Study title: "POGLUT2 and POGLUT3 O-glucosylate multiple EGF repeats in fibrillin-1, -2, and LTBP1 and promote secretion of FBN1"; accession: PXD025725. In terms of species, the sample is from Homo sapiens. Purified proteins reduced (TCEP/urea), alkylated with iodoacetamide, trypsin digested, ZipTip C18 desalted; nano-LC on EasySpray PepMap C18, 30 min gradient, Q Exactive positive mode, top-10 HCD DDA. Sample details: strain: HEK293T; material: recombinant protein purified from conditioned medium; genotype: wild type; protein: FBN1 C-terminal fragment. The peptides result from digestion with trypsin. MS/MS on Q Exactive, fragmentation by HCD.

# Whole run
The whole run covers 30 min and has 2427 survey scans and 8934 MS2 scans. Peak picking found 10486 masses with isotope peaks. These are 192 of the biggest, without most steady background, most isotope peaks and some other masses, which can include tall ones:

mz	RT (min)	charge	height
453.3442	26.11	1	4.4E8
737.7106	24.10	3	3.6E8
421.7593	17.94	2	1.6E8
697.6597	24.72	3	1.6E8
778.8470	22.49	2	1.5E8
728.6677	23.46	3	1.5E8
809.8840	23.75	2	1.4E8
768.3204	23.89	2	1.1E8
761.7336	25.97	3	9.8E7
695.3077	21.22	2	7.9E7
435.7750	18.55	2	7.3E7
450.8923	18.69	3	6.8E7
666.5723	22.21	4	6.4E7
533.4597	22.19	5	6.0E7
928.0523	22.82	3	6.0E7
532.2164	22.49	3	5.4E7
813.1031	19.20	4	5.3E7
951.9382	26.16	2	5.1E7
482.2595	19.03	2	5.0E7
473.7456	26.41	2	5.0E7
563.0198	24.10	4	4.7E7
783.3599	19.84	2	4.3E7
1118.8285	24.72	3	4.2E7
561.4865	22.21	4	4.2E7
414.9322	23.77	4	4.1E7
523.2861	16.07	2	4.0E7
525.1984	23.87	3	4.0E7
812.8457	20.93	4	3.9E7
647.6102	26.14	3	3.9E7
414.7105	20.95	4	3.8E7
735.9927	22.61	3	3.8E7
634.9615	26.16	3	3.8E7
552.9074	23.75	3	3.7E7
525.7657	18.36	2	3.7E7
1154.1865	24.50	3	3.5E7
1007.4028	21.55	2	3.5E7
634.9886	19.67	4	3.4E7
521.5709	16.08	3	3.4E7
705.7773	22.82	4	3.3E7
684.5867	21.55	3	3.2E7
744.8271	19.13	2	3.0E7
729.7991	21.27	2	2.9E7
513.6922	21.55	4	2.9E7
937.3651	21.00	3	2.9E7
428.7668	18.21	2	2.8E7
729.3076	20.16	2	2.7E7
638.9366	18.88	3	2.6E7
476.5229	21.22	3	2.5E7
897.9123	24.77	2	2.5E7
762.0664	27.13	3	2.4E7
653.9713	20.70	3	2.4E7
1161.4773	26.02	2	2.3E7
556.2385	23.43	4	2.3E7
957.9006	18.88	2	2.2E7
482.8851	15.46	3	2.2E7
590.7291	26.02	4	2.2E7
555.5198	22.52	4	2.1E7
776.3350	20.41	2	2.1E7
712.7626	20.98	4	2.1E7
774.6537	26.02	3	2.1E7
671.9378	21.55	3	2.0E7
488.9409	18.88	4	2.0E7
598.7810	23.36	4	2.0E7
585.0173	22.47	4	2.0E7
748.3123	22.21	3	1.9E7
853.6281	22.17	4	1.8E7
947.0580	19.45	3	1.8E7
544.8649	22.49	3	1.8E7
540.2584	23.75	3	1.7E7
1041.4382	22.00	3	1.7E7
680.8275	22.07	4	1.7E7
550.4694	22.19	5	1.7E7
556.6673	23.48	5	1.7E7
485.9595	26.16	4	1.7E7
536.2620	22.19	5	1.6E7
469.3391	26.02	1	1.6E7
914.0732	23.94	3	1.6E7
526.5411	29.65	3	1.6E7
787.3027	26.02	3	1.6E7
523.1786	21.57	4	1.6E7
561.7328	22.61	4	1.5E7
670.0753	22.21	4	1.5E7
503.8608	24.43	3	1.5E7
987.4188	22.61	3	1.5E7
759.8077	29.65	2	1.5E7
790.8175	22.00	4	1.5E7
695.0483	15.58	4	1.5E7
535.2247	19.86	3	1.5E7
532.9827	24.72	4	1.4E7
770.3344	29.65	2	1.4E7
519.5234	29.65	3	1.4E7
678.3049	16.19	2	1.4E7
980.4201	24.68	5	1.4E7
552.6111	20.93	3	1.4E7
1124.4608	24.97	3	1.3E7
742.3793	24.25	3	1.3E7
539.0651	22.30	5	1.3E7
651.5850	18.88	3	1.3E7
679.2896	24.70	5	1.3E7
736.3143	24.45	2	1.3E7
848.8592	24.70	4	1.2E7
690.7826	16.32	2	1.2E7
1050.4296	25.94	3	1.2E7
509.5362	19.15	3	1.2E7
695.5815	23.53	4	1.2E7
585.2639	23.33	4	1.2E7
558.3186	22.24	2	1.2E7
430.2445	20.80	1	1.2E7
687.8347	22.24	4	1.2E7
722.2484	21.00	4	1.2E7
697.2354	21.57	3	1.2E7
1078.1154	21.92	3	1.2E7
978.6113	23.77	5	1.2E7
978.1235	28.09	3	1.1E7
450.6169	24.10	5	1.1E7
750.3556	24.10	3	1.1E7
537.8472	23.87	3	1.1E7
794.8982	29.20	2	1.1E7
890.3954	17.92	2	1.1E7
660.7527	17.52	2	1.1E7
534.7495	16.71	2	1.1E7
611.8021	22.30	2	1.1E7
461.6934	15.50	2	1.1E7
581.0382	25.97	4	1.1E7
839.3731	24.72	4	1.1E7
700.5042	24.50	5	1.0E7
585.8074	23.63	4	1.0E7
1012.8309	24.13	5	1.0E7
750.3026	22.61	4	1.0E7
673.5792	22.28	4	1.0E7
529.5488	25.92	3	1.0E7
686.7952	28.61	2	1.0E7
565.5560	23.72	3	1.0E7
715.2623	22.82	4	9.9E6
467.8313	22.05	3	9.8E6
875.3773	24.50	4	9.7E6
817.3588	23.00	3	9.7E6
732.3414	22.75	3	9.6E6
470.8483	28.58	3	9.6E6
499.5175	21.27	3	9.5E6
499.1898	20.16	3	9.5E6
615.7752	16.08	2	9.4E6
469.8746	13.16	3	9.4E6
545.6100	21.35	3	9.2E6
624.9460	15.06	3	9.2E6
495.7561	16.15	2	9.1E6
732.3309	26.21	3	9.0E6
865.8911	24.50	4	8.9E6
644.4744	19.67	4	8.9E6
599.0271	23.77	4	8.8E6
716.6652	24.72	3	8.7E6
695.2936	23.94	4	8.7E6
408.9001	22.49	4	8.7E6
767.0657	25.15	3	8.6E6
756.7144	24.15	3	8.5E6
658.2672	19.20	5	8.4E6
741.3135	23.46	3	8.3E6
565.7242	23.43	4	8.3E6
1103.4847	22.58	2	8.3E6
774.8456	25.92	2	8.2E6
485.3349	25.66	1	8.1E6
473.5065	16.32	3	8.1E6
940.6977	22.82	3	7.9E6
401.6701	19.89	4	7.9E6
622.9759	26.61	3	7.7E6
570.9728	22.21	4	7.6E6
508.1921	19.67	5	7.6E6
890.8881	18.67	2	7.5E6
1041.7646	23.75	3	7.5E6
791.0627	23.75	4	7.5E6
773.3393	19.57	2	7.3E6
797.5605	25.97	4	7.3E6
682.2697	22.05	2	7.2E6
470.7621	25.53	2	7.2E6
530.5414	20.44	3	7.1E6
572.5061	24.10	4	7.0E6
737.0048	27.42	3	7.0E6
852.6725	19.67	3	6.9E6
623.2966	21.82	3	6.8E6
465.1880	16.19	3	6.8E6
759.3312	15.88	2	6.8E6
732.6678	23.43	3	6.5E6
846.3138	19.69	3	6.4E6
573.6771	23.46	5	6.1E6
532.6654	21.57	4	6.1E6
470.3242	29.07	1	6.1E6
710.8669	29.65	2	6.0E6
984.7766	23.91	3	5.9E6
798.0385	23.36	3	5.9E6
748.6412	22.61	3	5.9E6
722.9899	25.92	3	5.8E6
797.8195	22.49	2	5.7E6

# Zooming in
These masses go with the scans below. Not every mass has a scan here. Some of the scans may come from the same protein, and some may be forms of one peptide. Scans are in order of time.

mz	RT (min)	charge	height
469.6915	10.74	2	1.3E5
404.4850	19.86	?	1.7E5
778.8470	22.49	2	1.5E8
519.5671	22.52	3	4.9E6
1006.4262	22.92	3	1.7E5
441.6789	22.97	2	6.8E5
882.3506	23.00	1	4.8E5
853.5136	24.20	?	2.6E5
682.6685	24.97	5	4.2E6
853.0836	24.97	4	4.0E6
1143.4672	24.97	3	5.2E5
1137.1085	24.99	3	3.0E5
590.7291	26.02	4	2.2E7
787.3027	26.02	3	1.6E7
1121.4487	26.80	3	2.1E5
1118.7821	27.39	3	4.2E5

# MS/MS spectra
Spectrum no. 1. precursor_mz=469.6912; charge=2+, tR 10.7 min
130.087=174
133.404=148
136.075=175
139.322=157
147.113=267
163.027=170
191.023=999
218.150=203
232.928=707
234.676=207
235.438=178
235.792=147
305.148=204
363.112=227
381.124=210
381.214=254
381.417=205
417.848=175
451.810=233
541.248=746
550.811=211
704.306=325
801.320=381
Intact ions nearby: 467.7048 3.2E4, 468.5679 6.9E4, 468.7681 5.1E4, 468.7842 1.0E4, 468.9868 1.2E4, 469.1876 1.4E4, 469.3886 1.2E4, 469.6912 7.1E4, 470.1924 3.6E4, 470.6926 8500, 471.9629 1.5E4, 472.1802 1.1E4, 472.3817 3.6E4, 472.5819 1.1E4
Shortlist:
1. M(+15.99)SYC(+57.02)YAK (99%)
Peaks accounted for: y1-NH3 = 130.087, imm. Y = 136.075, y1 = 147.113, y2 = 218.150, y3 = 381.214, y4 = 541.248, y5 = 704.306

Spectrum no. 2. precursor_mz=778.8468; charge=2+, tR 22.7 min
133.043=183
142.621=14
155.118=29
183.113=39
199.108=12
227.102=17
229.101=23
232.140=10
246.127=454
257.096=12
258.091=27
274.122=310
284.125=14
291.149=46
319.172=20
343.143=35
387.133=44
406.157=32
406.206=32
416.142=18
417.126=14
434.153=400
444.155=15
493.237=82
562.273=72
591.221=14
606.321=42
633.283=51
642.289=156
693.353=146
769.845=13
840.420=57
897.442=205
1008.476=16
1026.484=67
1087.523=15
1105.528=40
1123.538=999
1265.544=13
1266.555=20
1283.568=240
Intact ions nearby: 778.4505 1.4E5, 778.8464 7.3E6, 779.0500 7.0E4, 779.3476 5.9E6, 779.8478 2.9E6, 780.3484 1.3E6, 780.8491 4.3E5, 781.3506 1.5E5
Shortlist:
1. C(+57.02)LC(+57.02)PEGFSLSSSGR (99%)
Peaks accounted for: a1 = 133.043, internal PE-CO = 199.108, internal PE = 227.102, y2 = 232.140, a2 = 246.127, internal C(+57.02)P = 258.091, b2 = 274.122, internal PEG = 284.125, y3 = 319.172, internal C(+57.02)PE = 387.133, a3 = 406.157, y4 = 406.206, b3-H2O = 416.142, b3 = 434.153, internal C(+57.02)PEG = 444.155, y5 = 493.237, y11++ = 562.273, y6 = 606.321, y12-H2O++ = 633.283, y12++ = 642.289, y7 = 693.353, prec-H2O++ = 769.845, y8 = 840.420, y9 = 897.442, y10-H2O = 1008.476, y10 = 1026.484, y11-H2O = 1105.528, y11 = 1123.538, y12 = 1283.568

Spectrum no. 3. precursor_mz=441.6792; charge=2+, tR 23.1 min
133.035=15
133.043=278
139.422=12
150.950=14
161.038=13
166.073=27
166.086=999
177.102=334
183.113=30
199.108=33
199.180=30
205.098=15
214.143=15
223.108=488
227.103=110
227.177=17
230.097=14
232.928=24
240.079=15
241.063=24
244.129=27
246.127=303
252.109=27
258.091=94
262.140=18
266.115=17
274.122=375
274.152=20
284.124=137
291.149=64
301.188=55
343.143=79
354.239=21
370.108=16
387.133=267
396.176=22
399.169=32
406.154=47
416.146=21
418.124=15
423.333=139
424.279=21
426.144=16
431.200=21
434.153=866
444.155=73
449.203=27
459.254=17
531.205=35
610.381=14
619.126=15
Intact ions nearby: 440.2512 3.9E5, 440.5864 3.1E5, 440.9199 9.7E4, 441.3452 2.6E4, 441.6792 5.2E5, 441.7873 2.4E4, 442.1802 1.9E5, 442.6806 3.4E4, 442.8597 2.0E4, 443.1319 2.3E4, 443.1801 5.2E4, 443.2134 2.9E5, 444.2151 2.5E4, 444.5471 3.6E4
Compared with scan 2, the neutral mass is about 674.34 Da lighter. Recurring here: that scan's b2 and b3. Shifted by that mass: scan 2's y8 to 166.086 (y1 here), y9 to 223.108 (y2 here), y11 to 449.203 (y4 here).
Shortlist:
1. C(+57.02)LC(+57.02)PEGF (90%)
Peaks accounted for: a1 = 133.043, y1 = 166.086, internal PE-CO = 199.108, y2-H2O = 205.098, y2 = 223.108, internal PE = 227.103, internal C(+57.02)P-CO = 230.097, a2 = 246.127, internal C(+57.02)P = 258.091, internal PEG-H2O = 266.115, b2 = 274.122, internal PEG = 284.124, internal C(+57.02)PE = 387.133, a3 = 406.154, b3-H2O = 416.146, b3 = 434.153, internal C(+57.02)PEG = 444.155, y4 = 449.203, b4 = 531.205

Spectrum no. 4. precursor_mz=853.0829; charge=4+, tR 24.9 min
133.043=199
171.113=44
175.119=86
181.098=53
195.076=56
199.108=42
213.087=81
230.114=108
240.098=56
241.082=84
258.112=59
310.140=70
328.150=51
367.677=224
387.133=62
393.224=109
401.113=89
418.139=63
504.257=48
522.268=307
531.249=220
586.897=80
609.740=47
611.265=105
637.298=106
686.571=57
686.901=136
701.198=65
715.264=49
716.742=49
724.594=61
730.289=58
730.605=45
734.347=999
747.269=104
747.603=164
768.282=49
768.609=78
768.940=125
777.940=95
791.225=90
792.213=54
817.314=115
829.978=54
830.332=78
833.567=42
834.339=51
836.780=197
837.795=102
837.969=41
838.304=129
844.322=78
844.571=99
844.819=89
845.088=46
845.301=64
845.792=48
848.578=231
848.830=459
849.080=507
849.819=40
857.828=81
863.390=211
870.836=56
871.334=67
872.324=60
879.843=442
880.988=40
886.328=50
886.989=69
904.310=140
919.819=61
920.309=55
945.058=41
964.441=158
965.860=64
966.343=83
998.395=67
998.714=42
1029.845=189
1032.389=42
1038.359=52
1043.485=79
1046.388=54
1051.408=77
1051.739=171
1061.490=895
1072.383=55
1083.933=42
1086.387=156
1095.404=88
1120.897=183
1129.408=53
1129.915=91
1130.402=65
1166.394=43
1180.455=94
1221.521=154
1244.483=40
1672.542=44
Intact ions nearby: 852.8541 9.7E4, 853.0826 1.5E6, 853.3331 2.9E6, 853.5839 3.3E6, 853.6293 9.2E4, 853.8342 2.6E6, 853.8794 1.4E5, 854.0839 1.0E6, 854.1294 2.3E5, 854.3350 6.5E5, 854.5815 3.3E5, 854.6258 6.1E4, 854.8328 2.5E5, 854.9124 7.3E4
Shortlist:
1. QEC(+57.02)C(+57.02)C(+57.02)ALKGEGWGDPC(+57.02)ELC(+57.02)PTEPDEAFR plus a calcium ion in place of two protons (+37.947 Da), site not determined (90%)
Peaks accounted for: imm. C(cam) = 133.043, internal PT-CO = 171.113, y1 = 175.119, internal PT-H2O = 181.098, internal PT = 199.108, internal PD = 213.087, a2 = 230.114, b2-H2O = 240.098, b2-NH3 = 241.082, b2 = 258.112, internal PTE-H2O = 310.140, internal PTE = 328.150, y6++ = 367.677, internal PC(+57.02)E = 387.133, y3 = 393.224, b3-NH3 = 401.113, b3 = 418.139, y4-H2O = 504.257, y4 = 522.268, y9++ = 531.249, b10-H2O++ = 609.740, y10++ = 611.265, y5 = 637.298, y6 = 734.347, b6-H2O = 791.225, b6-NH3 = 792.213, b14-NH3++ = 836.780, prec-H2O++++ = 848.578, prec-NH3++++ = 848.830, prec-NH3++++ iso1 = 849.080, y7 = 863.390, b7-H2O = 904.310, y8 = 964.441, y16++ = 965.860, b17-NH3++ = 1029.845, b17++ = 1038.359, y9-H2O = 1043.485, y26+++ = 1051.408, y26+++ iso1 = 1051.739, y9 = 1061.490, b18-NH3++ = 1086.387, b19-NH3++ = 1166.394, y20++ = 1180.455, y10 = 1221.521, b14-NH3 = 1672.542

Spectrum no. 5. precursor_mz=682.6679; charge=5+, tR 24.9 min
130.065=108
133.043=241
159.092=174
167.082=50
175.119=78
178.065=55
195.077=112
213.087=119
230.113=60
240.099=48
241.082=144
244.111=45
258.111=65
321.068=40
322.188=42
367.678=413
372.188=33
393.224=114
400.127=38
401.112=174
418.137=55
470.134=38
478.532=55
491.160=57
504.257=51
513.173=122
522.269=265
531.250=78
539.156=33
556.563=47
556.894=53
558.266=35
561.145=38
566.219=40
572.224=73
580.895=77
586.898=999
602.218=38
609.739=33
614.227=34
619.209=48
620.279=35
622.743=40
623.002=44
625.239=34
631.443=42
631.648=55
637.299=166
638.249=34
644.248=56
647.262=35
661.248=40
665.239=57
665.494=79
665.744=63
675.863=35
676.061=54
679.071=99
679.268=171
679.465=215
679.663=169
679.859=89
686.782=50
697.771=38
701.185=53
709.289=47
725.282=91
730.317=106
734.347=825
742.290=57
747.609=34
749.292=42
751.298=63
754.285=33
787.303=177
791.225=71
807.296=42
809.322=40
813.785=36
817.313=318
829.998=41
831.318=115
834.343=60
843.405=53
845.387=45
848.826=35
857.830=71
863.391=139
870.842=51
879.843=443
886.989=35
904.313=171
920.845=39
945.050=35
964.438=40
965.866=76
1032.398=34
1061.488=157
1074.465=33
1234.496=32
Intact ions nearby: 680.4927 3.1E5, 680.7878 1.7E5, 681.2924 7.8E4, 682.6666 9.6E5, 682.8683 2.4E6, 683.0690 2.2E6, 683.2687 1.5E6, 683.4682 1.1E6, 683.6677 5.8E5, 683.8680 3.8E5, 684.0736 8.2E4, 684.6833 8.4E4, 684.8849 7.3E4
Same neutral mass as scan 4, in a different charge state and at about the same time. A modification may sit on another residue here, which would move the fragments between the two sites. The peaks in common include scan 4's y5, y6, y6++, y7, y8, y9, y9++ and y16++.
Shortlist:
1. QEC(+57.02)C(+57.02)C(+57.02)ALKGEGWGDPC(+57.02)ELC(+57.02)PTEPDEAFR, carrying a calcium ion in place of two protons (+37.947 Da) at an undetermined site (90%)
Peaks accounted for: imm. C(cam) = 133.043, imm. W = 159.092, y1 = 175.119, internal DP = 213.087, a2 = 230.113, b2-H2O = 240.099, b2-NH3 = 241.082, internal GW = 244.111, b2 = 258.111, internal C(+57.02)C(+57.02) = 321.068, y2 = 322.188, y6++ = 367.678, internal KGEG = 372.188, y3 = 393.224, b3-H2O = 400.127, b3-NH3 = 401.112, b3 = 418.137, y4-H2O = 504.257, y4 = 522.269, y9++ = 531.250, b4-NH3 = 561.145, b10-H2O++ = 609.739, y5 = 637.299, b11-H2O++ = 638.249, b11++ = 647.262, prec-H2O^5 = 679.071, prec-NH3^5 = 679.268, prec-NH3^5 iso1 = 679.465, prec-NH3^5 iso2 = 679.663, prec-NH3^5 iso3 = 679.859, y6 = 734.347, y12-H2O++ = 742.290, y12++ = 751.298, b6-H2O = 791.225, b14-H2O++ = 817.313, y21+++ = 829.998, y13++ = 831.318, y7-H2O = 845.387, y7 = 863.391, y14-H2O++ = 870.842, y14++ = 879.843, b7-H2O = 904.313, y8 = 964.438, y16++ = 965.866, b8-H2O = 1032.398, y9 = 1061.488

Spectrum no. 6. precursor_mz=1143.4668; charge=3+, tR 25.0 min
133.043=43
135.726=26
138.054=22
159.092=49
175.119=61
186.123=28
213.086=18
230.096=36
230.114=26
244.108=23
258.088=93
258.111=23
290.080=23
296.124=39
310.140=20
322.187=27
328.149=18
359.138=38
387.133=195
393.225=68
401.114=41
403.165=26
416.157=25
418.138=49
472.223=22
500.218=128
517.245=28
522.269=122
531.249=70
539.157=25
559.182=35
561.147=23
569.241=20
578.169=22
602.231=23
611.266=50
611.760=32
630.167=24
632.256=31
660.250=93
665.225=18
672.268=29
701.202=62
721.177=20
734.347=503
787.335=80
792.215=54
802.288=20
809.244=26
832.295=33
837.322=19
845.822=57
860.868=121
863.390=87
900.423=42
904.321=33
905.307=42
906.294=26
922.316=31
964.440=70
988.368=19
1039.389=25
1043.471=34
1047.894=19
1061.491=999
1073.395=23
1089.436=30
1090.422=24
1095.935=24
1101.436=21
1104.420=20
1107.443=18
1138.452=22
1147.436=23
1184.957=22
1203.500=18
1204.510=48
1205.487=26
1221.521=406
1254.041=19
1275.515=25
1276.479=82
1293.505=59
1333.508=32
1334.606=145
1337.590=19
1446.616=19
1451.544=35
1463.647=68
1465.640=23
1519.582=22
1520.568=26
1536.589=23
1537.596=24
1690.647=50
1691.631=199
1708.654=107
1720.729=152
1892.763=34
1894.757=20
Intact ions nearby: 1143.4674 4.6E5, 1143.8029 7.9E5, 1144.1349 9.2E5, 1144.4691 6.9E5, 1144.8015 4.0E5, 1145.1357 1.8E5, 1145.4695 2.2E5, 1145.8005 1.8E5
Against scan 5, the neutral mass is about 19.08 Da heavier. Recurring here: that scan's y2, y3, y4, y6, y7, y8, y9 and y9++.
Shortlist:
1. QEC(+57.02)C(+57.02)C(+57.02)ALK(+57.02)GEGWGDPC(+57.02)ELC(+57.02)PTEPDEAFR (70%)
2. other (30%)
Peaks accounted for: imm. C(cam) = 133.043, imm. W = 159.092, y1 = 175.119, internal DP = 213.086, a2 = 230.114, internal GW = 244.108, b2 = 258.111, internal EC(+57.02) = 290.080, internal PTE-H2O = 310.140, y2 = 322.187, internal PTE = 328.149, internal WGD = 359.138, internal PC(+57.02)E = 387.133, y3 = 393.225, b3-NH3 = 401.114, internal C(+57.02)EL = 403.165, internal GWGD = 416.157, b3 = 418.138, internal LC(+57.02)PT = 472.223, internal PC(+57.02)EL = 500.218, y4 = 522.269, y9++ = 531.249, b4-NH3 = 561.147, b4 = 578.169, y10++ = 611.266, internal PC(+57.02)ELC(+57.02) = 660.250, b5-NH3 = 721.177, y6 = 734.347, b6-NH3 = 792.215, b6 = 809.244, b14-H2O++ = 845.822, y14++ = 860.868, y7 = 863.390, b7-H2O = 904.321, b7 = 922.316, y8 = 964.440, b17-NH3++ = 1039.389, y9-H2O = 1043.471, b17++ = 1047.894, y9 = 1061.491, b8-H2O = 1089.436, b8-NH3 = 1090.422, b8 = 1107.443, b9-NH3 = 1147.436, y10-H2O = 1203.500, y10 = 1221.521, y21++ = 1254.041, b10-NH3 = 1276.479, b10 = 1293.505, b11-NH3 = 1333.508, y11 = 1334.606, y23-NH3++ = 1337.590, y12-NH3 = 1446.616, y12 = 1463.647, b12-NH3 = 1519.582, b12 = 1536.589, b12 iso1 = 1537.596, b14-H2O = 1690.647, b14-NH3 = 1691.631, b14 = 1708.654, y14 = 1720.729, y16 = 1892.763

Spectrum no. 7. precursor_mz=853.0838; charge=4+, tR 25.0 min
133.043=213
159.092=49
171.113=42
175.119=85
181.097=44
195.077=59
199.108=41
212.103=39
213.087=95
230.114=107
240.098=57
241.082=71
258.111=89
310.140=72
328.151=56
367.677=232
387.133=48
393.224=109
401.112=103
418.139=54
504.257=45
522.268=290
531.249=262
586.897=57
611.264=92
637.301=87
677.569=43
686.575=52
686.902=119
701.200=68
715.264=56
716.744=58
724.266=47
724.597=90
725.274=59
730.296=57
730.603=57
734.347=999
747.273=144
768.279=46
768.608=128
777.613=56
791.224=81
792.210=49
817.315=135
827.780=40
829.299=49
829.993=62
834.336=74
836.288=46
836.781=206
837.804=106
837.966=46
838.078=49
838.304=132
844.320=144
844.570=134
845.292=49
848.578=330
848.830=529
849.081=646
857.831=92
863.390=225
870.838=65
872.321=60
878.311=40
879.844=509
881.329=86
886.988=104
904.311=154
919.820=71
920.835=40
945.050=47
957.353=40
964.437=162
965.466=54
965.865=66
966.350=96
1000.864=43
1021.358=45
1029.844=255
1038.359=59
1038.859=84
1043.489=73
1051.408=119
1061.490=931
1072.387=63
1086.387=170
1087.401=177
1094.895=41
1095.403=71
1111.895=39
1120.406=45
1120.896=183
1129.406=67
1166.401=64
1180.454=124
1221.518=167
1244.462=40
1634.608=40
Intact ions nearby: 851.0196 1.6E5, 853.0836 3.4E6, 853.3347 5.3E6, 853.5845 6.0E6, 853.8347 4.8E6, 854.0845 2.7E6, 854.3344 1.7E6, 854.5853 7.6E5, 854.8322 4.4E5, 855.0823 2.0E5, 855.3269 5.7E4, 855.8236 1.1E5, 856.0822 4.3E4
The same neutral mass as scan 5, at another charge and at about the same time. A modification may sit on another residue here, which would move the fragments between the two sites. The peaks in common include that scan's y6, y6++, y7, y8, y9, y9++, y14++ and y16++.
Shortlist:
1. QEC(+57.02)C(+57.02)C(+57.02)ALKGEGWGDPC(+57.02)ELC(+57.02)PTEPDEAFR + a potassium ion in place of a proton (+37.956 Da) (site open) (90%)
Peaks accounted for: imm. C(cam) = 133.043, imm. W = 159.092, internal PT-CO = 171.113, y1 = 175.119, internal PT-H2O = 181.097, internal PT = 199.108, internal DP = 213.087, a2 = 230.114, b2-H2O = 240.098, b2-NH3 = 241.082, b2 = 258.111, internal PTE-H2O = 310.140, internal PTE = 328.151, y6++ = 367.677, y3 = 393.224, b3-NH3 = 401.112, b3 = 418.139, y4-H2O = 504.257, y4 = 522.268, y9++ = 531.249, y10++ = 611.264, y6 = 734.347, b6-H2O = 791.224, b6-NH3 = 792.210, b14-H2O++ = 817.315, prec-H2O++++ = 848.578, prec-NH3++++ = 848.830, prec-NH3++++ iso1 = 849.081, y7 = 863.390, y14-H2O++ = 870.838, y14++ = 879.844, b7-H2O = 904.311, y16-NH3++ = 957.353, y8 = 964.437, y16++ = 965.865, b17-NH3++ = 1029.844, b17++ = 1038.359, b17++ iso1 = 1038.859, y9-H2O = 1043.489, y26+++ = 1051.408, y9 = 1061.490, b18-NH3++ = 1086.387, b18++ = 1094.895, b18++ iso1 = 1095.403, b19-NH3++ = 1166.401, y20++ = 1180.454, y10 = 1221.518, b14-NH3 = 1634.608

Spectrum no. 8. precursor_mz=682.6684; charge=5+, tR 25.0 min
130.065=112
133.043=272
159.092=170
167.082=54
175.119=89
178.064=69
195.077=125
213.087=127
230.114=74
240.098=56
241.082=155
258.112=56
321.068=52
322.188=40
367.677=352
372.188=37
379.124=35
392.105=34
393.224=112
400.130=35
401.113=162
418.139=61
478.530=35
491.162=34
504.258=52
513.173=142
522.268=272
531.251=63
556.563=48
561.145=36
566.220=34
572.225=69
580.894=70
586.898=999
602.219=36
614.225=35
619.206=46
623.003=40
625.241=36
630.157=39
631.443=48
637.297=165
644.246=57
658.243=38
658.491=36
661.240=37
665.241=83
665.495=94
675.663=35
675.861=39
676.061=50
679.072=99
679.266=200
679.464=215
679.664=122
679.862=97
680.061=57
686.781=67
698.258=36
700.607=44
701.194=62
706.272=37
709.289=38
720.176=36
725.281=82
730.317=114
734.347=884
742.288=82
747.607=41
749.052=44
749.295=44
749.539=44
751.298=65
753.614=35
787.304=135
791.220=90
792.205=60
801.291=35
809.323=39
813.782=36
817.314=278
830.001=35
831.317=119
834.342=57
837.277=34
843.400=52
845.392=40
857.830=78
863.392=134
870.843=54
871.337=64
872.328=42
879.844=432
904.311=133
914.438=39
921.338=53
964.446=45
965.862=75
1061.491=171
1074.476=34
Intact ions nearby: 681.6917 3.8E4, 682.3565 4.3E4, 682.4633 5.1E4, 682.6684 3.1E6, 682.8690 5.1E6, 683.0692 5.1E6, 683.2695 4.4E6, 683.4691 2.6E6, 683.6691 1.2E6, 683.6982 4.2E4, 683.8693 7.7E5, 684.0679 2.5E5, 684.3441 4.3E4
The same neutral mass as scan 7, at another charge and at about the same time. Shared peaks include scan 7's y6, y6++, y7, y8, y9, y9++, y14++ and y16++.
Shortlist:
1. QEC(+57.02)C(+57.02)C(+57.02)ALKGEGWGDPC(+57.02)ELC(+57.02)PTEPDEAFR, carrying a potassium ion in place of a proton (+37.956 Da) at an undetermined site (90%)
Peaks accounted for: imm. C(cam) = 133.043, imm. W = 159.092, y1 = 175.119, internal DP = 213.087, a2 = 230.114, b2-H2O = 240.098, b2-NH3 = 241.082, b2 = 258.112, internal C(+57.02)C(+57.02) = 321.068, y2 = 322.188, y6++ = 367.677, internal KGEG = 372.188, internal C(+57.02)C(+57.02)A = 392.105, y3 = 393.224, b3-H2O = 400.130, b3-NH3 = 401.113, b3 = 418.139, y4-H2O = 504.258, y4 = 522.268, y9++ = 531.251, b4-NH3 = 561.145, y5 = 637.297, prec-H2O^5 = 679.072, prec-NH3^5 = 679.266, prec-NH3^5 iso1 = 679.464, prec-NH3^5 iso2 = 679.664, prec-NH3^5 iso3 = 679.862, y6 = 734.347, y12-H2O++ = 742.288, y12++ = 751.298, b6-H2O = 791.220, b6-NH3 = 792.205, b14-H2O++ = 817.314, y21+++ = 830.001, y13++ = 831.317, y7-H2O = 845.392, y7 = 863.392, y14-H2O++ = 870.843, y14-NH3++ = 871.337, y14++ = 879.844, b7-H2O = 904.311, y8 = 964.446, y16++ = 965.862, y9 = 1061.491

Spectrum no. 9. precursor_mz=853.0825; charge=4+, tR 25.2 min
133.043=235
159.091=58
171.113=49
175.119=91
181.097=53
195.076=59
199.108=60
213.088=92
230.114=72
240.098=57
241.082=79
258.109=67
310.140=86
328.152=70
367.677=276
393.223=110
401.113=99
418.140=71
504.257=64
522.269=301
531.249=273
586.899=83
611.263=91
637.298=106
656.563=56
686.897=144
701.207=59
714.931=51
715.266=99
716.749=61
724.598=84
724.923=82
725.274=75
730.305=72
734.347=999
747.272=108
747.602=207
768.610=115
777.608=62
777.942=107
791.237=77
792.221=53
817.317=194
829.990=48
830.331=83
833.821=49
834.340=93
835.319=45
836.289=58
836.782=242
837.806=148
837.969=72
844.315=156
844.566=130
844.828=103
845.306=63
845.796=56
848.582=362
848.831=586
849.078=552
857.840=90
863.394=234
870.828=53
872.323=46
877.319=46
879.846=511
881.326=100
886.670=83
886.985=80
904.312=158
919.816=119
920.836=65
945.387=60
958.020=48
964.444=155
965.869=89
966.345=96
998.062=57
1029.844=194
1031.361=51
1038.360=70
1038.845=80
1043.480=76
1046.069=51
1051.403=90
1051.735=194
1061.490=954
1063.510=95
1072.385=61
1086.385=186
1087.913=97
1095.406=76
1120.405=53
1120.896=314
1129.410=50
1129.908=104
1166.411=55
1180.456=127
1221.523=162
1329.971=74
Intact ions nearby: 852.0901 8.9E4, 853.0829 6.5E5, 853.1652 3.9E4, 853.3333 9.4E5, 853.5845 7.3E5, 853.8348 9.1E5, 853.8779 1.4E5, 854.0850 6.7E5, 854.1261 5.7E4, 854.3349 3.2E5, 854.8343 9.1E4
The same precursor as scan 4 and at about the same time. A modification may sit on another residue here, which would move the fragments between the two sites. Recurring here: that scan's y8, y9, y9++, y10, y10++, y16++, y20++ and y26+++.
Shortlist:
1. QEC(+57.02)C(+57.02)C(+57.02)ALKGEGWGDPC(+57.02)ELC(+57.02)PTEPDEAFR with a calcium ion in place of two protons (+37.947 Da) (unlocalised) (90%)
Peaks accounted for: imm. C(cam) = 133.043, imm. W = 159.091, internal PT-CO = 171.113, y1 = 175.119, internal PT-H2O = 181.097, internal PT = 199.108, internal DP = 213.088, a2 = 230.114, b2-H2O = 240.098, b2-NH3 = 241.082, b2 = 258.109, internal PTE-H2O = 310.140, internal PTE = 328.152, y6++ = 367.677, y3 = 393.223, b3-NH3 = 401.113, b3 = 418.140, y4-H2O = 504.257, y4 = 522.269, y9++ = 531.249, y10++ = 611.263, y5 = 637.298, y6 = 734.347, b6-H2O = 791.237, b6-NH3 = 792.221, b14-H2O++ = 817.317, prec-H2O++++ = 848.582, prec-NH3++++ = 848.831, prec-NH3++++ iso1 = 849.078, y7 = 863.394, y14-H2O++ = 870.828, y14++ = 879.846, b7-H2O = 904.312, y8 = 964.444, y16++ = 965.869, y25+++ = 998.062, b17-NH3++ = 1029.844, b17++ = 1038.360, y9-H2O = 1043.480, y26+++ = 1051.403, y26+++ iso1 = 1051.735, y9 = 1061.490, b18-NH3++ = 1086.385, b19-NH3++ = 1166.411, y20++ = 1180.456, y10 = 1221.523, b22-NH3++ = 1329.971

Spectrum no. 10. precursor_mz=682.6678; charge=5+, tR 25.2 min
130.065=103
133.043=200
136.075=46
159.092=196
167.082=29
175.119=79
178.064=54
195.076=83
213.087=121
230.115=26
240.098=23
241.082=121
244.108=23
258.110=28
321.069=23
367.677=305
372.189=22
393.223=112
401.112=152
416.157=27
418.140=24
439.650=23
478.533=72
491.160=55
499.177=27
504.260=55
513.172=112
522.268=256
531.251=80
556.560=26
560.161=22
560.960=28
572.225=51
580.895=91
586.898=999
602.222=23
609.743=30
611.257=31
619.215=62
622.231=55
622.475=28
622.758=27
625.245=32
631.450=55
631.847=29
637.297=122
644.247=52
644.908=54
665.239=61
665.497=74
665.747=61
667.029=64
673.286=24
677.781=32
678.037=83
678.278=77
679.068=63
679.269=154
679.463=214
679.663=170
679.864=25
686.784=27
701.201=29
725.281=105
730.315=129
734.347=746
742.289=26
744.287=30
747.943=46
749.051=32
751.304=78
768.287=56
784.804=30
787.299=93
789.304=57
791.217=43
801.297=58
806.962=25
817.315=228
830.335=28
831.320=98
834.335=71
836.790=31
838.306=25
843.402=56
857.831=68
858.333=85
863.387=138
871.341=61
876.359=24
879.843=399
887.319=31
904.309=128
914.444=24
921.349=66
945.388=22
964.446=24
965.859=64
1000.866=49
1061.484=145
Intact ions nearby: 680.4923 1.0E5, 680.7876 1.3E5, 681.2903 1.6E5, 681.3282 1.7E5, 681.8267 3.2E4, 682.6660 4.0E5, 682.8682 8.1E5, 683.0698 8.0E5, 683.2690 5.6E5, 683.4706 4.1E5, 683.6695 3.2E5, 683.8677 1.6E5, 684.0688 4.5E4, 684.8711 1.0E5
Same neutral mass as scan 4, in a different charge state and at about the same time. A modification may sit on another residue here, which would move the fragments between the two sites. The peaks in common include scan 4's y6, y6++, y7, y8, y9, y9++, y10++ and y16++.
Shortlist:
1. QEC(+57.02)C(+57.02)C(+57.02)ALKGEGWGDPC(+57.02)ELC(+57.02)PTEPDEAFR with a calcium ion in place of two protons (+37.947 Da); the site is not settled (90%)
Peaks accounted for: imm. C(cam) = 133.043, imm. W = 159.092, y1 = 175.119, internal DP = 213.087, a2 = 230.115, b2-H2O = 240.098, b2-NH3 = 241.082, internal GW = 244.108, b2 = 258.110, internal C(+57.02)C(+57.02) = 321.069, y6++ = 367.677, internal KGEG = 372.189, y3 = 393.223, b3-NH3 = 401.112, internal GWGD = 416.157, b3 = 418.140, y4-H2O = 504.260, y4 = 522.268, y9++ = 531.251, b4-H2O = 560.161, b10-H2O++ = 609.743, y10++ = 611.257, y5 = 637.297, prec-H2O^5 = 679.068, prec-NH3^5 = 679.269, y6 = 734.347, y12-H2O++ = 742.289, y12++ = 751.304, b6-H2O = 791.217, b14-H2O++ = 817.315, y13++ = 831.320, y7 = 863.387, y14-NH3++ = 871.341, y14++ = 879.843, b7-H2O = 904.309, y8 = 964.446, y16++ = 965.859, y9 = 1061.484

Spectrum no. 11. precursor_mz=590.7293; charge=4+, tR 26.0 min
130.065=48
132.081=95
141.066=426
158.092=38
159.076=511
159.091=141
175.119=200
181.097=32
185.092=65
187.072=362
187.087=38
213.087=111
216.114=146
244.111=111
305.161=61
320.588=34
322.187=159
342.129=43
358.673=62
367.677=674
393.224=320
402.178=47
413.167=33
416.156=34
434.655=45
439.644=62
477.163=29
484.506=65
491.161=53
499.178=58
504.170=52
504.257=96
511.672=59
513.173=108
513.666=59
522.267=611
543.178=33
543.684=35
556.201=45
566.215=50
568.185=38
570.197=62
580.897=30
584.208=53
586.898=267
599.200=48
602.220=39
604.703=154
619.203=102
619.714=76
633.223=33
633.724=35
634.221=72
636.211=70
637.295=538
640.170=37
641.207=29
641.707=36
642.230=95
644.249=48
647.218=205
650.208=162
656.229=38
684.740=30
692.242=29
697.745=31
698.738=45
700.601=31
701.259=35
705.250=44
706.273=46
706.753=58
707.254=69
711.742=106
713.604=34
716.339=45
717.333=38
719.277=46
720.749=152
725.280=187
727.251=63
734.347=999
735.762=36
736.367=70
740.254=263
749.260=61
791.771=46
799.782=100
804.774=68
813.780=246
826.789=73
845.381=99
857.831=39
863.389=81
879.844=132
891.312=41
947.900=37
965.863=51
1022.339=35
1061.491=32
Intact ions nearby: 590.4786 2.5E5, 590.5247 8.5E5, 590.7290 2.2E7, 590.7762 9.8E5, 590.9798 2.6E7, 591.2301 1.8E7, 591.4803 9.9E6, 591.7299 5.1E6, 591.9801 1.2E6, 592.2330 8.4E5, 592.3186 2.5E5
Against scan 9, the neutral mass is about 1049.41 Da lighter. The peaks in common include that scan's y4, y5, y6, y6++, y7, y9, y14++ and y16++.
Shortlist:
1. GEGWGDPC(+57.02)ELC(+57.02)PTEPDEAFR + a calcium ion in place of two protons (+37.947 Da) (site open) (90%)
Peaks accounted for: y1-NH3 = 158.092, a2 = 159.076, imm. W = 159.091, y1 = 175.119, internal DP-CO = 185.092, b2 = 187.072, internal DP = 213.087, y2-NH3 = 305.161, y2 = 322.187, internal EPD = 342.129, y6-H2O++ = 358.673, y6++ = 367.677, y3 = 393.224, internal PDEA = 413.167, internal GWGD = 416.156, y4-H2O = 504.257, y4 = 522.267, b6-H2O = 584.208, b6 = 602.220, y5 = 637.295, y6-H2O = 716.339, y6 = 734.347, y7-H2O = 845.381, y7 = 863.389, y14++ = 879.844, y16++ = 965.863, y9 = 1061.491

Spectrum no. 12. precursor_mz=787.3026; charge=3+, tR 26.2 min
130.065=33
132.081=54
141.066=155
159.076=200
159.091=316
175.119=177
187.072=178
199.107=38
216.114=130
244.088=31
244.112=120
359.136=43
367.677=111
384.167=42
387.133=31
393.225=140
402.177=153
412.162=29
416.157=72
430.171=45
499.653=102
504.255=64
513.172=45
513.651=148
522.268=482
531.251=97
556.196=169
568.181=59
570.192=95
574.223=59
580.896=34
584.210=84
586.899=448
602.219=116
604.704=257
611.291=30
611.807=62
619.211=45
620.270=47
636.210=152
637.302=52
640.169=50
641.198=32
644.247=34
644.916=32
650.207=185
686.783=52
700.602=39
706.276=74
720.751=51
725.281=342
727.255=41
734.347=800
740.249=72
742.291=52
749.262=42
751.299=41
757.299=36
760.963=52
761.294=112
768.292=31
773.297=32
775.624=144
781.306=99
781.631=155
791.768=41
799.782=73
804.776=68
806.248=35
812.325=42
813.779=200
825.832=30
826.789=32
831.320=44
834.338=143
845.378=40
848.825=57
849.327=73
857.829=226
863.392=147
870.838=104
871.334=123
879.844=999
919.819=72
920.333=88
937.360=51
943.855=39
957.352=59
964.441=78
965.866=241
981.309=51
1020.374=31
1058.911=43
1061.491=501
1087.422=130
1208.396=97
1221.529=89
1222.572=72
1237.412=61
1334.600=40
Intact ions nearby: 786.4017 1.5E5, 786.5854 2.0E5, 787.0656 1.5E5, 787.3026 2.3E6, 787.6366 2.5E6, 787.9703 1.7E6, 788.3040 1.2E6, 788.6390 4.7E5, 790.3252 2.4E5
Same neutral mass as scan 11, in a different charge state and at about the same time. The peaks in common include that scan's y4, y5, y6, y6++, y7, y9, y14++ and y16++.
Shortlist:
1. GEGWGDPC(+57.02)ELC(+57.02)PTEPDEAFR and a calcium ion in place of two protons (+37.947 Da), position not fixed by the fragments (90%)
Peaks accounted for: a2 = 159.076, imm. W = 159.091, y1 = 175.119, b2 = 187.072, internal PT = 199.107, b3 = 244.088, internal WGD = 359.136, y6++ = 367.677, y3 = 393.225, a4 = 402.177, b4-H2O = 412.162, internal GWGD = 416.157, b4 = 430.171, y4-H2O = 504.255, y4 = 522.268, y9++ = 531.251, a6 = 574.223, b6-H2O = 584.210, b6 = 602.219, y5-NH3 = 620.270, y5 = 637.302, y17+++ = 706.276, y18+++ = 725.281, y6 = 734.347, y12-H2O++ = 742.291, y12++ = 751.299, y19+++ = 768.292, prec-H2O+++ = 781.306, prec-NH3+++ = 781.631, y13++ = 831.320, y7-H2O = 845.378, y7 = 863.392, y14-H2O++ = 870.838, y14-NH3++ = 871.334, y14++ = 879.844, y15++ = 937.360, y16-NH3++ = 957.352, y8 = 964.441, y16++ = 965.866, y17++ = 1058.911, y9 = 1061.491, y18++ = 1087.422, y10 = 1221.529, y11 = 1334.600

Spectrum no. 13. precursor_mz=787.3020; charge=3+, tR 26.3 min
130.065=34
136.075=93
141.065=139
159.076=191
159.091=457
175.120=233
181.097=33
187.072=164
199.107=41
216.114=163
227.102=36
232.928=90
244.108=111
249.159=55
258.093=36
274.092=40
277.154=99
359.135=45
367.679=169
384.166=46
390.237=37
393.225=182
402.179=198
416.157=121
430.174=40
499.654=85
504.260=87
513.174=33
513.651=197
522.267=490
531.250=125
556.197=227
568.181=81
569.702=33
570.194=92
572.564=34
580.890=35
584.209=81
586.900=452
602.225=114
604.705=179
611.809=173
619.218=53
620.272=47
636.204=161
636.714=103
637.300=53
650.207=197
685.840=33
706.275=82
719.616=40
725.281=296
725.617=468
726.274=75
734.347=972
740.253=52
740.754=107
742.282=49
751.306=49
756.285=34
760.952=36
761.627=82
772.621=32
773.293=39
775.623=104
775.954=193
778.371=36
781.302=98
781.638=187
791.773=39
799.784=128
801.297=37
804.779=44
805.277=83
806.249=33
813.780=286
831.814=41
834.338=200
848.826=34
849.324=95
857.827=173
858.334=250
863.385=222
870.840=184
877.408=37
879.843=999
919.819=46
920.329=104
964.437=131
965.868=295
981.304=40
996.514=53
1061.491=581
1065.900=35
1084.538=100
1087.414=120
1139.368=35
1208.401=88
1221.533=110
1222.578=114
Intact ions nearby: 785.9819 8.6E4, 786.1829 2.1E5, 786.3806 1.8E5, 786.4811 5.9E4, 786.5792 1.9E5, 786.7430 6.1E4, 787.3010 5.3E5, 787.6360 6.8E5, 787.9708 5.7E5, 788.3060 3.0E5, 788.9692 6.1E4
The same precursor as scan 12 and at about the same time. The peaks in common include that scan's y9++, y10, y12++, y14++, y16++, y17+++, y18++ and y18+++.
Shortlist:
1. GEGWGDPC(+57.02)ELC(+57.02)PTEPDEAFR with a calcium ion in place of two protons (+37.947 Da); the site is not settled (90%)
Peaks accounted for: a2 = 159.076, imm. W = 159.091, y1 = 175.120, internal PT-H2O = 181.097, b2 = 187.072, internal PT = 199.107, internal GW-CO = 216.114, internal EP = 227.102, internal GW = 244.108, internal PC(+57.02) = 258.093, internal WGD = 359.135, y6++ = 367.679, y3 = 393.225, a4 = 402.179, internal GWGD = 416.157, b4 = 430.174, y4-H2O = 504.260, y4 = 522.267, y9++ = 531.250, b6-H2O = 584.209, b6 = 602.225, y5-NH3 = 620.272, y5 = 637.300, y17+++ = 706.275, y18+++ = 725.281, y18+++ iso1 = 725.617, y6 = 734.347, y12++ = 751.306, prec-H2O+++ = 781.302, prec-H2O+++ iso1 = 781.638, y7 = 863.385, y14-H2O++ = 870.840, y14++ = 879.843, y8 = 964.437, y16++ = 965.868, y9 = 1061.491, y18++ = 1087.414, b10 = 1139.368, y10 = 1221.533

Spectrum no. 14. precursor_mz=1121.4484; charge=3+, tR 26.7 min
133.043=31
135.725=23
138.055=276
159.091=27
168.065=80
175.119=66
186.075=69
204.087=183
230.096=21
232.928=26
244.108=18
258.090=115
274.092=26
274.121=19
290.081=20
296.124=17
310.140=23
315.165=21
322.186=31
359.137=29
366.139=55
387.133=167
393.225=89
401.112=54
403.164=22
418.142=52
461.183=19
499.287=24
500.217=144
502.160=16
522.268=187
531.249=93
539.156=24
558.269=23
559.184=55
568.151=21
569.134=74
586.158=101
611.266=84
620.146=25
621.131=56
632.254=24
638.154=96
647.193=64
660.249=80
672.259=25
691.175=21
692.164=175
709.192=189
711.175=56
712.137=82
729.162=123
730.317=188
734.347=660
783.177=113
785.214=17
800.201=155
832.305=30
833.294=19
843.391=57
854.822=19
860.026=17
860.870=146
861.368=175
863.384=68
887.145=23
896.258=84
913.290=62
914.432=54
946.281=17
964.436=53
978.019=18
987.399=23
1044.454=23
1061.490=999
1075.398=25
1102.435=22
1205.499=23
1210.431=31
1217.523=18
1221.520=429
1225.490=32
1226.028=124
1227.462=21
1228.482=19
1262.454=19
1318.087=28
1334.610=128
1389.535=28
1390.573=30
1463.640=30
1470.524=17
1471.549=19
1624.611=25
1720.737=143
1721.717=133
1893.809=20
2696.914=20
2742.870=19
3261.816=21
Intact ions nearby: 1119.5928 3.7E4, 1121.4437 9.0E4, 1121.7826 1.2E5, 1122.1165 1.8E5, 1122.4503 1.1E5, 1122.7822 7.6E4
Against scan 9, this peptide measures about 46.98 Da lighter. Shared peaks include scan 9's y4, y6, y7, y8, y9, y9++, y10 and y10++.
Shortlist:
1. QEC(+57.02)C(+47.98)C(+57.02)ALKGEGWGDPC(+57.02)ELC(+57.02)PTEPDEAFR (90%)
Peaks accounted for: imm. C(cam) = 133.043, imm. W = 159.091, y1 = 175.119, internal PC(+57.02)-CO = 230.096, internal GW = 244.108, internal PC(+57.02) = 258.090, internal LC(+57.02) = 274.121, internal EC(+57.02) = 290.081, internal KGE = 315.165, y2 = 322.186, internal WGD = 359.137, internal PC(+57.02)E = 387.133, y3 = 393.225, b3-NH3 = 401.112, internal C(+57.02)EL = 403.164, b3 = 418.142, internal PC(+57.02)EL = 500.217, internal DPC(+57.02)E = 502.160, y4 = 522.268, y9++ = 531.249, b4 = 569.134, y10++ = 611.266, internal PC(+57.02)ELC(+57.02) = 660.249, b5-NH3 = 712.137, b5 = 729.162, y6 = 734.347, b6-NH3 = 783.177, b6 = 800.201, y14++ = 860.870, y14++ iso1 = 861.368, y7 = 863.384, b7-NH3 = 896.258, b7 = 913.290, y8 = 964.436, y9-NH3 = 1044.454, y9 = 1061.490, b10-NH3 = 1210.431, y10 = 1221.520, b10 = 1227.462, y11 = 1334.610, y12 = 1463.640, y14 = 1720.737

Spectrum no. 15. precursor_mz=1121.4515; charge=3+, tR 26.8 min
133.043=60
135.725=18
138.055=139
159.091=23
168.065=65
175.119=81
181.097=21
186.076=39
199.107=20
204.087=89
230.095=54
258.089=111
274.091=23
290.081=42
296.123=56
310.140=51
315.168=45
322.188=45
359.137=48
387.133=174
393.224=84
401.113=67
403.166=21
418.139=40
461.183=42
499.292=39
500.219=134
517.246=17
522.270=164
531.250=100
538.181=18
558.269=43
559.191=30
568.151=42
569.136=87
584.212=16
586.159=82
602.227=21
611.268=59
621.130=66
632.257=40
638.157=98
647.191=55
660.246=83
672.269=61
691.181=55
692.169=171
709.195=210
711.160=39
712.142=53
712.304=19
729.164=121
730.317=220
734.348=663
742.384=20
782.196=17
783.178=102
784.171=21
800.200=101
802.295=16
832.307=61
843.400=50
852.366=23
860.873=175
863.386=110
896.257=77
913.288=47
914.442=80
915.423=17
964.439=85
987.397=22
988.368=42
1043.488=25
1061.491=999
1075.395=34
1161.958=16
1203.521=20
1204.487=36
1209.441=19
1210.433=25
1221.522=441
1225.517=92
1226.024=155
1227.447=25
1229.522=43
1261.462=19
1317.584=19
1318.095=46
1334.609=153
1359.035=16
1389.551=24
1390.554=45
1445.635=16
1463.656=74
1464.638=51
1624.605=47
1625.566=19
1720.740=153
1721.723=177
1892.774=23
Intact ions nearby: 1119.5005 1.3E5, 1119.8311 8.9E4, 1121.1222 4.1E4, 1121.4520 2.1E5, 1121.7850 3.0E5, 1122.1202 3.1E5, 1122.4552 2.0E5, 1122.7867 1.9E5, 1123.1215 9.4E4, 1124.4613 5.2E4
The same precursor as scan 14 and at about the same time. The peaks in common include that scan's y9, y9++, y10, y10++, y11, y12, y14 and y14++.
Shortlist:
1. QEC(+57.02)C(+47.98)C(+57.02)ALKGEGWGDPC(+57.02)ELC(+57.02)PTEPDEAFR (90%)
Peaks accounted for: imm. C(cam) = 133.043, imm. W = 159.091, y1 = 175.119, internal PT-H2O = 181.097, internal PT = 199.107, internal PC(+57.02)-CO = 230.095, internal PC(+57.02) = 258.089, internal EC(+57.02) = 290.081, internal KGE = 315.168, y2 = 322.188, internal WGD = 359.137, internal PC(+57.02)E = 387.133, y3 = 393.224, b3-NH3 = 401.113, internal C(+57.02)EL = 403.166, b3 = 418.139, internal PC(+57.02)EL = 500.219, y4 = 522.270, y9++ = 531.250, b4 = 569.136, y10++ = 611.268, internal PC(+57.02)ELC(+57.02) = 660.246, b5-H2O = 711.160, b5-NH3 = 712.142, b5 = 729.164, y6 = 734.348, b6-H2O = 782.196, b6-NH3 = 783.178, b6 = 800.200, y14-NH3++ = 852.366, y14++ = 860.873, y7 = 863.386, b7-NH3 = 896.257, b7 = 913.288, y8 = 964.439, y9-H2O = 1043.488, y9 = 1061.491, y10-H2O = 1203.521, y10-NH3 = 1204.487, b10-H2O = 1209.441, b10-NH3 = 1210.433, y10 = 1221.522, y21++ = 1225.517, y21++ iso1 = 1226.024, b10 = 1227.447, y23++ = 1317.584, y23++ iso1 = 1318.095, y11 = 1334.609, y12-H2O = 1445.635, y12 = 1463.656, b14-NH3 = 1625.566, y14 = 1720.740, y16 = 1892.774

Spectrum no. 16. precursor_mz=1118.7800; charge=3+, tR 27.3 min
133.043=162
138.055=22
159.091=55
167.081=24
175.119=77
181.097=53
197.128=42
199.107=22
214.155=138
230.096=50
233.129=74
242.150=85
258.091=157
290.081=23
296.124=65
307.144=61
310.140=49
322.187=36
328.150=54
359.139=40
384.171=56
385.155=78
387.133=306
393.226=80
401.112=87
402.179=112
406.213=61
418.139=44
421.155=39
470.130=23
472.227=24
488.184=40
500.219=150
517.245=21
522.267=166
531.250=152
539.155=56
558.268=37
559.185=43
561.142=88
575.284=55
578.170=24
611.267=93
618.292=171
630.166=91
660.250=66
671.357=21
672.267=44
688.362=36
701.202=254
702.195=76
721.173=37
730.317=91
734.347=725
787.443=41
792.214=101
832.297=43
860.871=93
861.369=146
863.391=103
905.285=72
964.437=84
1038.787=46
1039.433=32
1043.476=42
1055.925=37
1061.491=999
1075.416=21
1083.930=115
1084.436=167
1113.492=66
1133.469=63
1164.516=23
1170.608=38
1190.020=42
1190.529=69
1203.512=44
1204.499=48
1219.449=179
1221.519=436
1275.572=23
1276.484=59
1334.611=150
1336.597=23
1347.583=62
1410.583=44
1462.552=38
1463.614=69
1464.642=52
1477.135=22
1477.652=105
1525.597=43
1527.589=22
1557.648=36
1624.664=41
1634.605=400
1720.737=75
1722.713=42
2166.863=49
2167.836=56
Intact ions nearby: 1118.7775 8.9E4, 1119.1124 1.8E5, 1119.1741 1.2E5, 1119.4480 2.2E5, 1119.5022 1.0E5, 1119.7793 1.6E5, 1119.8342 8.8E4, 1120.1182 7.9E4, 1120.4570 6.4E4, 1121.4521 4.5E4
Relative to scan 14, the neutral mass is about 8.01 Da lighter. The peaks in common include scan 14's y8, y9, y9++, y10, y10++, y11, y14 and y14++. Shifted by that mass: scan 14's b4 to 561.142, b5 to 721.173, b6 to 792.214, b7 to 905.285, b10 to 1219.449.
Shortlist:
1. (-17.03)-QEC(+57.02)C(+57.02)C(+57.02)ALKGEGWGDPC(+57.02)ELC(+57.02)PTEPDEAFR (99%)
Peaks accounted for: imm. C(cam) = 133.043, imm. W = 159.091, y1 = 175.119, internal PT-H2O = 181.097, internal PT = 199.107, internal PC(+57.02)-CO = 230.096, internal PC(+57.02) = 258.091, internal EC(+57.02) = 290.081, internal PTE-H2O = 310.140, y2 = 322.187, internal PTE = 328.150, internal WGD = 359.139, internal PC(+57.02)E = 387.133, y3 = 393.226, b3 = 401.112, internal C(+57.02)PTE = 488.184, internal PC(+57.02)EL = 500.219, y4 = 522.267, y9++ = 531.250, b4 = 561.142, y10++ = 611.267, internal PC(+57.02)ELC(+57.02) = 660.250, b5 = 721.173, y6 = 734.347, b6 = 792.214, y14++ = 860.871, y14++ iso1 = 861.369, y7 = 863.391, b7 = 905.285, y8 = 964.437, y9-H2O = 1043.476, y9 = 1061.491, y10-H2O = 1203.512, y10-NH3 = 1204.499, b10 = 1219.449, y10 = 1221.519, b11 = 1276.484, y11 = 1334.611, b12 = 1462.552, y26++ = 1557.648, b14 = 1634.605, y14 = 1720.737
Probably mixed in: QIC(+57.02)PYGSGIIVGPDDSAVDMDEC(+57.02)KEPDVC(+57.02)K, 3+, precursor 1118.83. Ions: b2 = 242.150, y2 = 307.144, b3 = 402.179, y3 = 406.213, y5 = 618.292, y12 = 1525.597, y13 = 1624.664, y19 = 2166.863

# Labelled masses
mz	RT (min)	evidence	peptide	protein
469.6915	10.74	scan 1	M(+15.99)SYC(+57.02)YAK	FBN1
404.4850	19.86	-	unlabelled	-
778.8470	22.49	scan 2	C(+57.02)LC(+57.02)PEGFSLSSSGR	FBN1
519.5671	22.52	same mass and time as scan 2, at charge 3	C(+57.02)LC(+57.02)PEGFSLSSSGR	FBN1
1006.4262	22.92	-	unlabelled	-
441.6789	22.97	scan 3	C(+57.02)LC(+57.02)PEGF	FBN1 (or a close relative)
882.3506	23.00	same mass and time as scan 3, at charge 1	C(+57.02)LC(+57.02)PEGF	FBN1 (or a close relative)
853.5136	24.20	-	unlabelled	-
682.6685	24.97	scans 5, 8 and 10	QEC(+57.02)C(+57.02)C(+57.02)ALKGEGWGDPC(+57.02)ELC(+57.02)PTEPDEAFR + a calcium ion in place of two protons (+37.947 Da) (site open)	FBN1
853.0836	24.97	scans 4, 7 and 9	QEC(+57.02)C(+57.02)C(+57.02)ALKGEGWGDPC(+57.02)ELC(+57.02)PTEPDEAFR + a potassium ion in place of a proton (+37.956 Da) (site open)	FBN1
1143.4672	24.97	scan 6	QEC(+57.02)C(+57.02)C(+57.02)ALK(+57.02)GEGWGDPC(+57.02)ELC(+57.02)PTEPDEAFR (uncertain)	FBN1, if the peptide is right
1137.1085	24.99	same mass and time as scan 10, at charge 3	QEC(+57.02)C(+57.02)C(+57.02)ALKGEGWGDPC(+57.02)ELC(+57.02)PTEPDEAFR with a calcium ion in place of two protons (+37.947 Da); the site is not settled	FBN1
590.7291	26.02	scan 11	GEGWGDPC(+57.02)ELC(+57.02)PTEPDEAFR + a calcium ion in place of two protons (+37.947 Da) (site open)	FBN1
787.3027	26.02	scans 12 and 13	GEGWGDPC(+57.02)ELC(+57.02)PTEPDEAFR and a calcium ion in place of two protons (+37.947 Da), position not fixed by the fragments	FBN1
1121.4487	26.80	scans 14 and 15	QEC(+57.02)C(+47.98)C(+57.02)ALKGEGWGDPC(+57.02)ELC(+57.02)PTEPDEAFR	FBN1
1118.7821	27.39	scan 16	(-17.03)-QEC(+57.02)C(+57.02)C(+57.02)ALKGEGWGDPC(+57.02)ELC(+57.02)PTEPDEAFR	FBN1

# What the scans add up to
- Scans 1, 2, 3, 4, 5, 7, 8, 9, 10, 11, 12, 13, 14, 15 and 16: 5 peptides of Fibrillin-1 (FBN1, P35555). These scans cover residues 2038-2051, 2058-2064 and 2081-2108 of its 2871 residues. 1 of the peptides could also come from a close relative. Scan 6 may belong here too.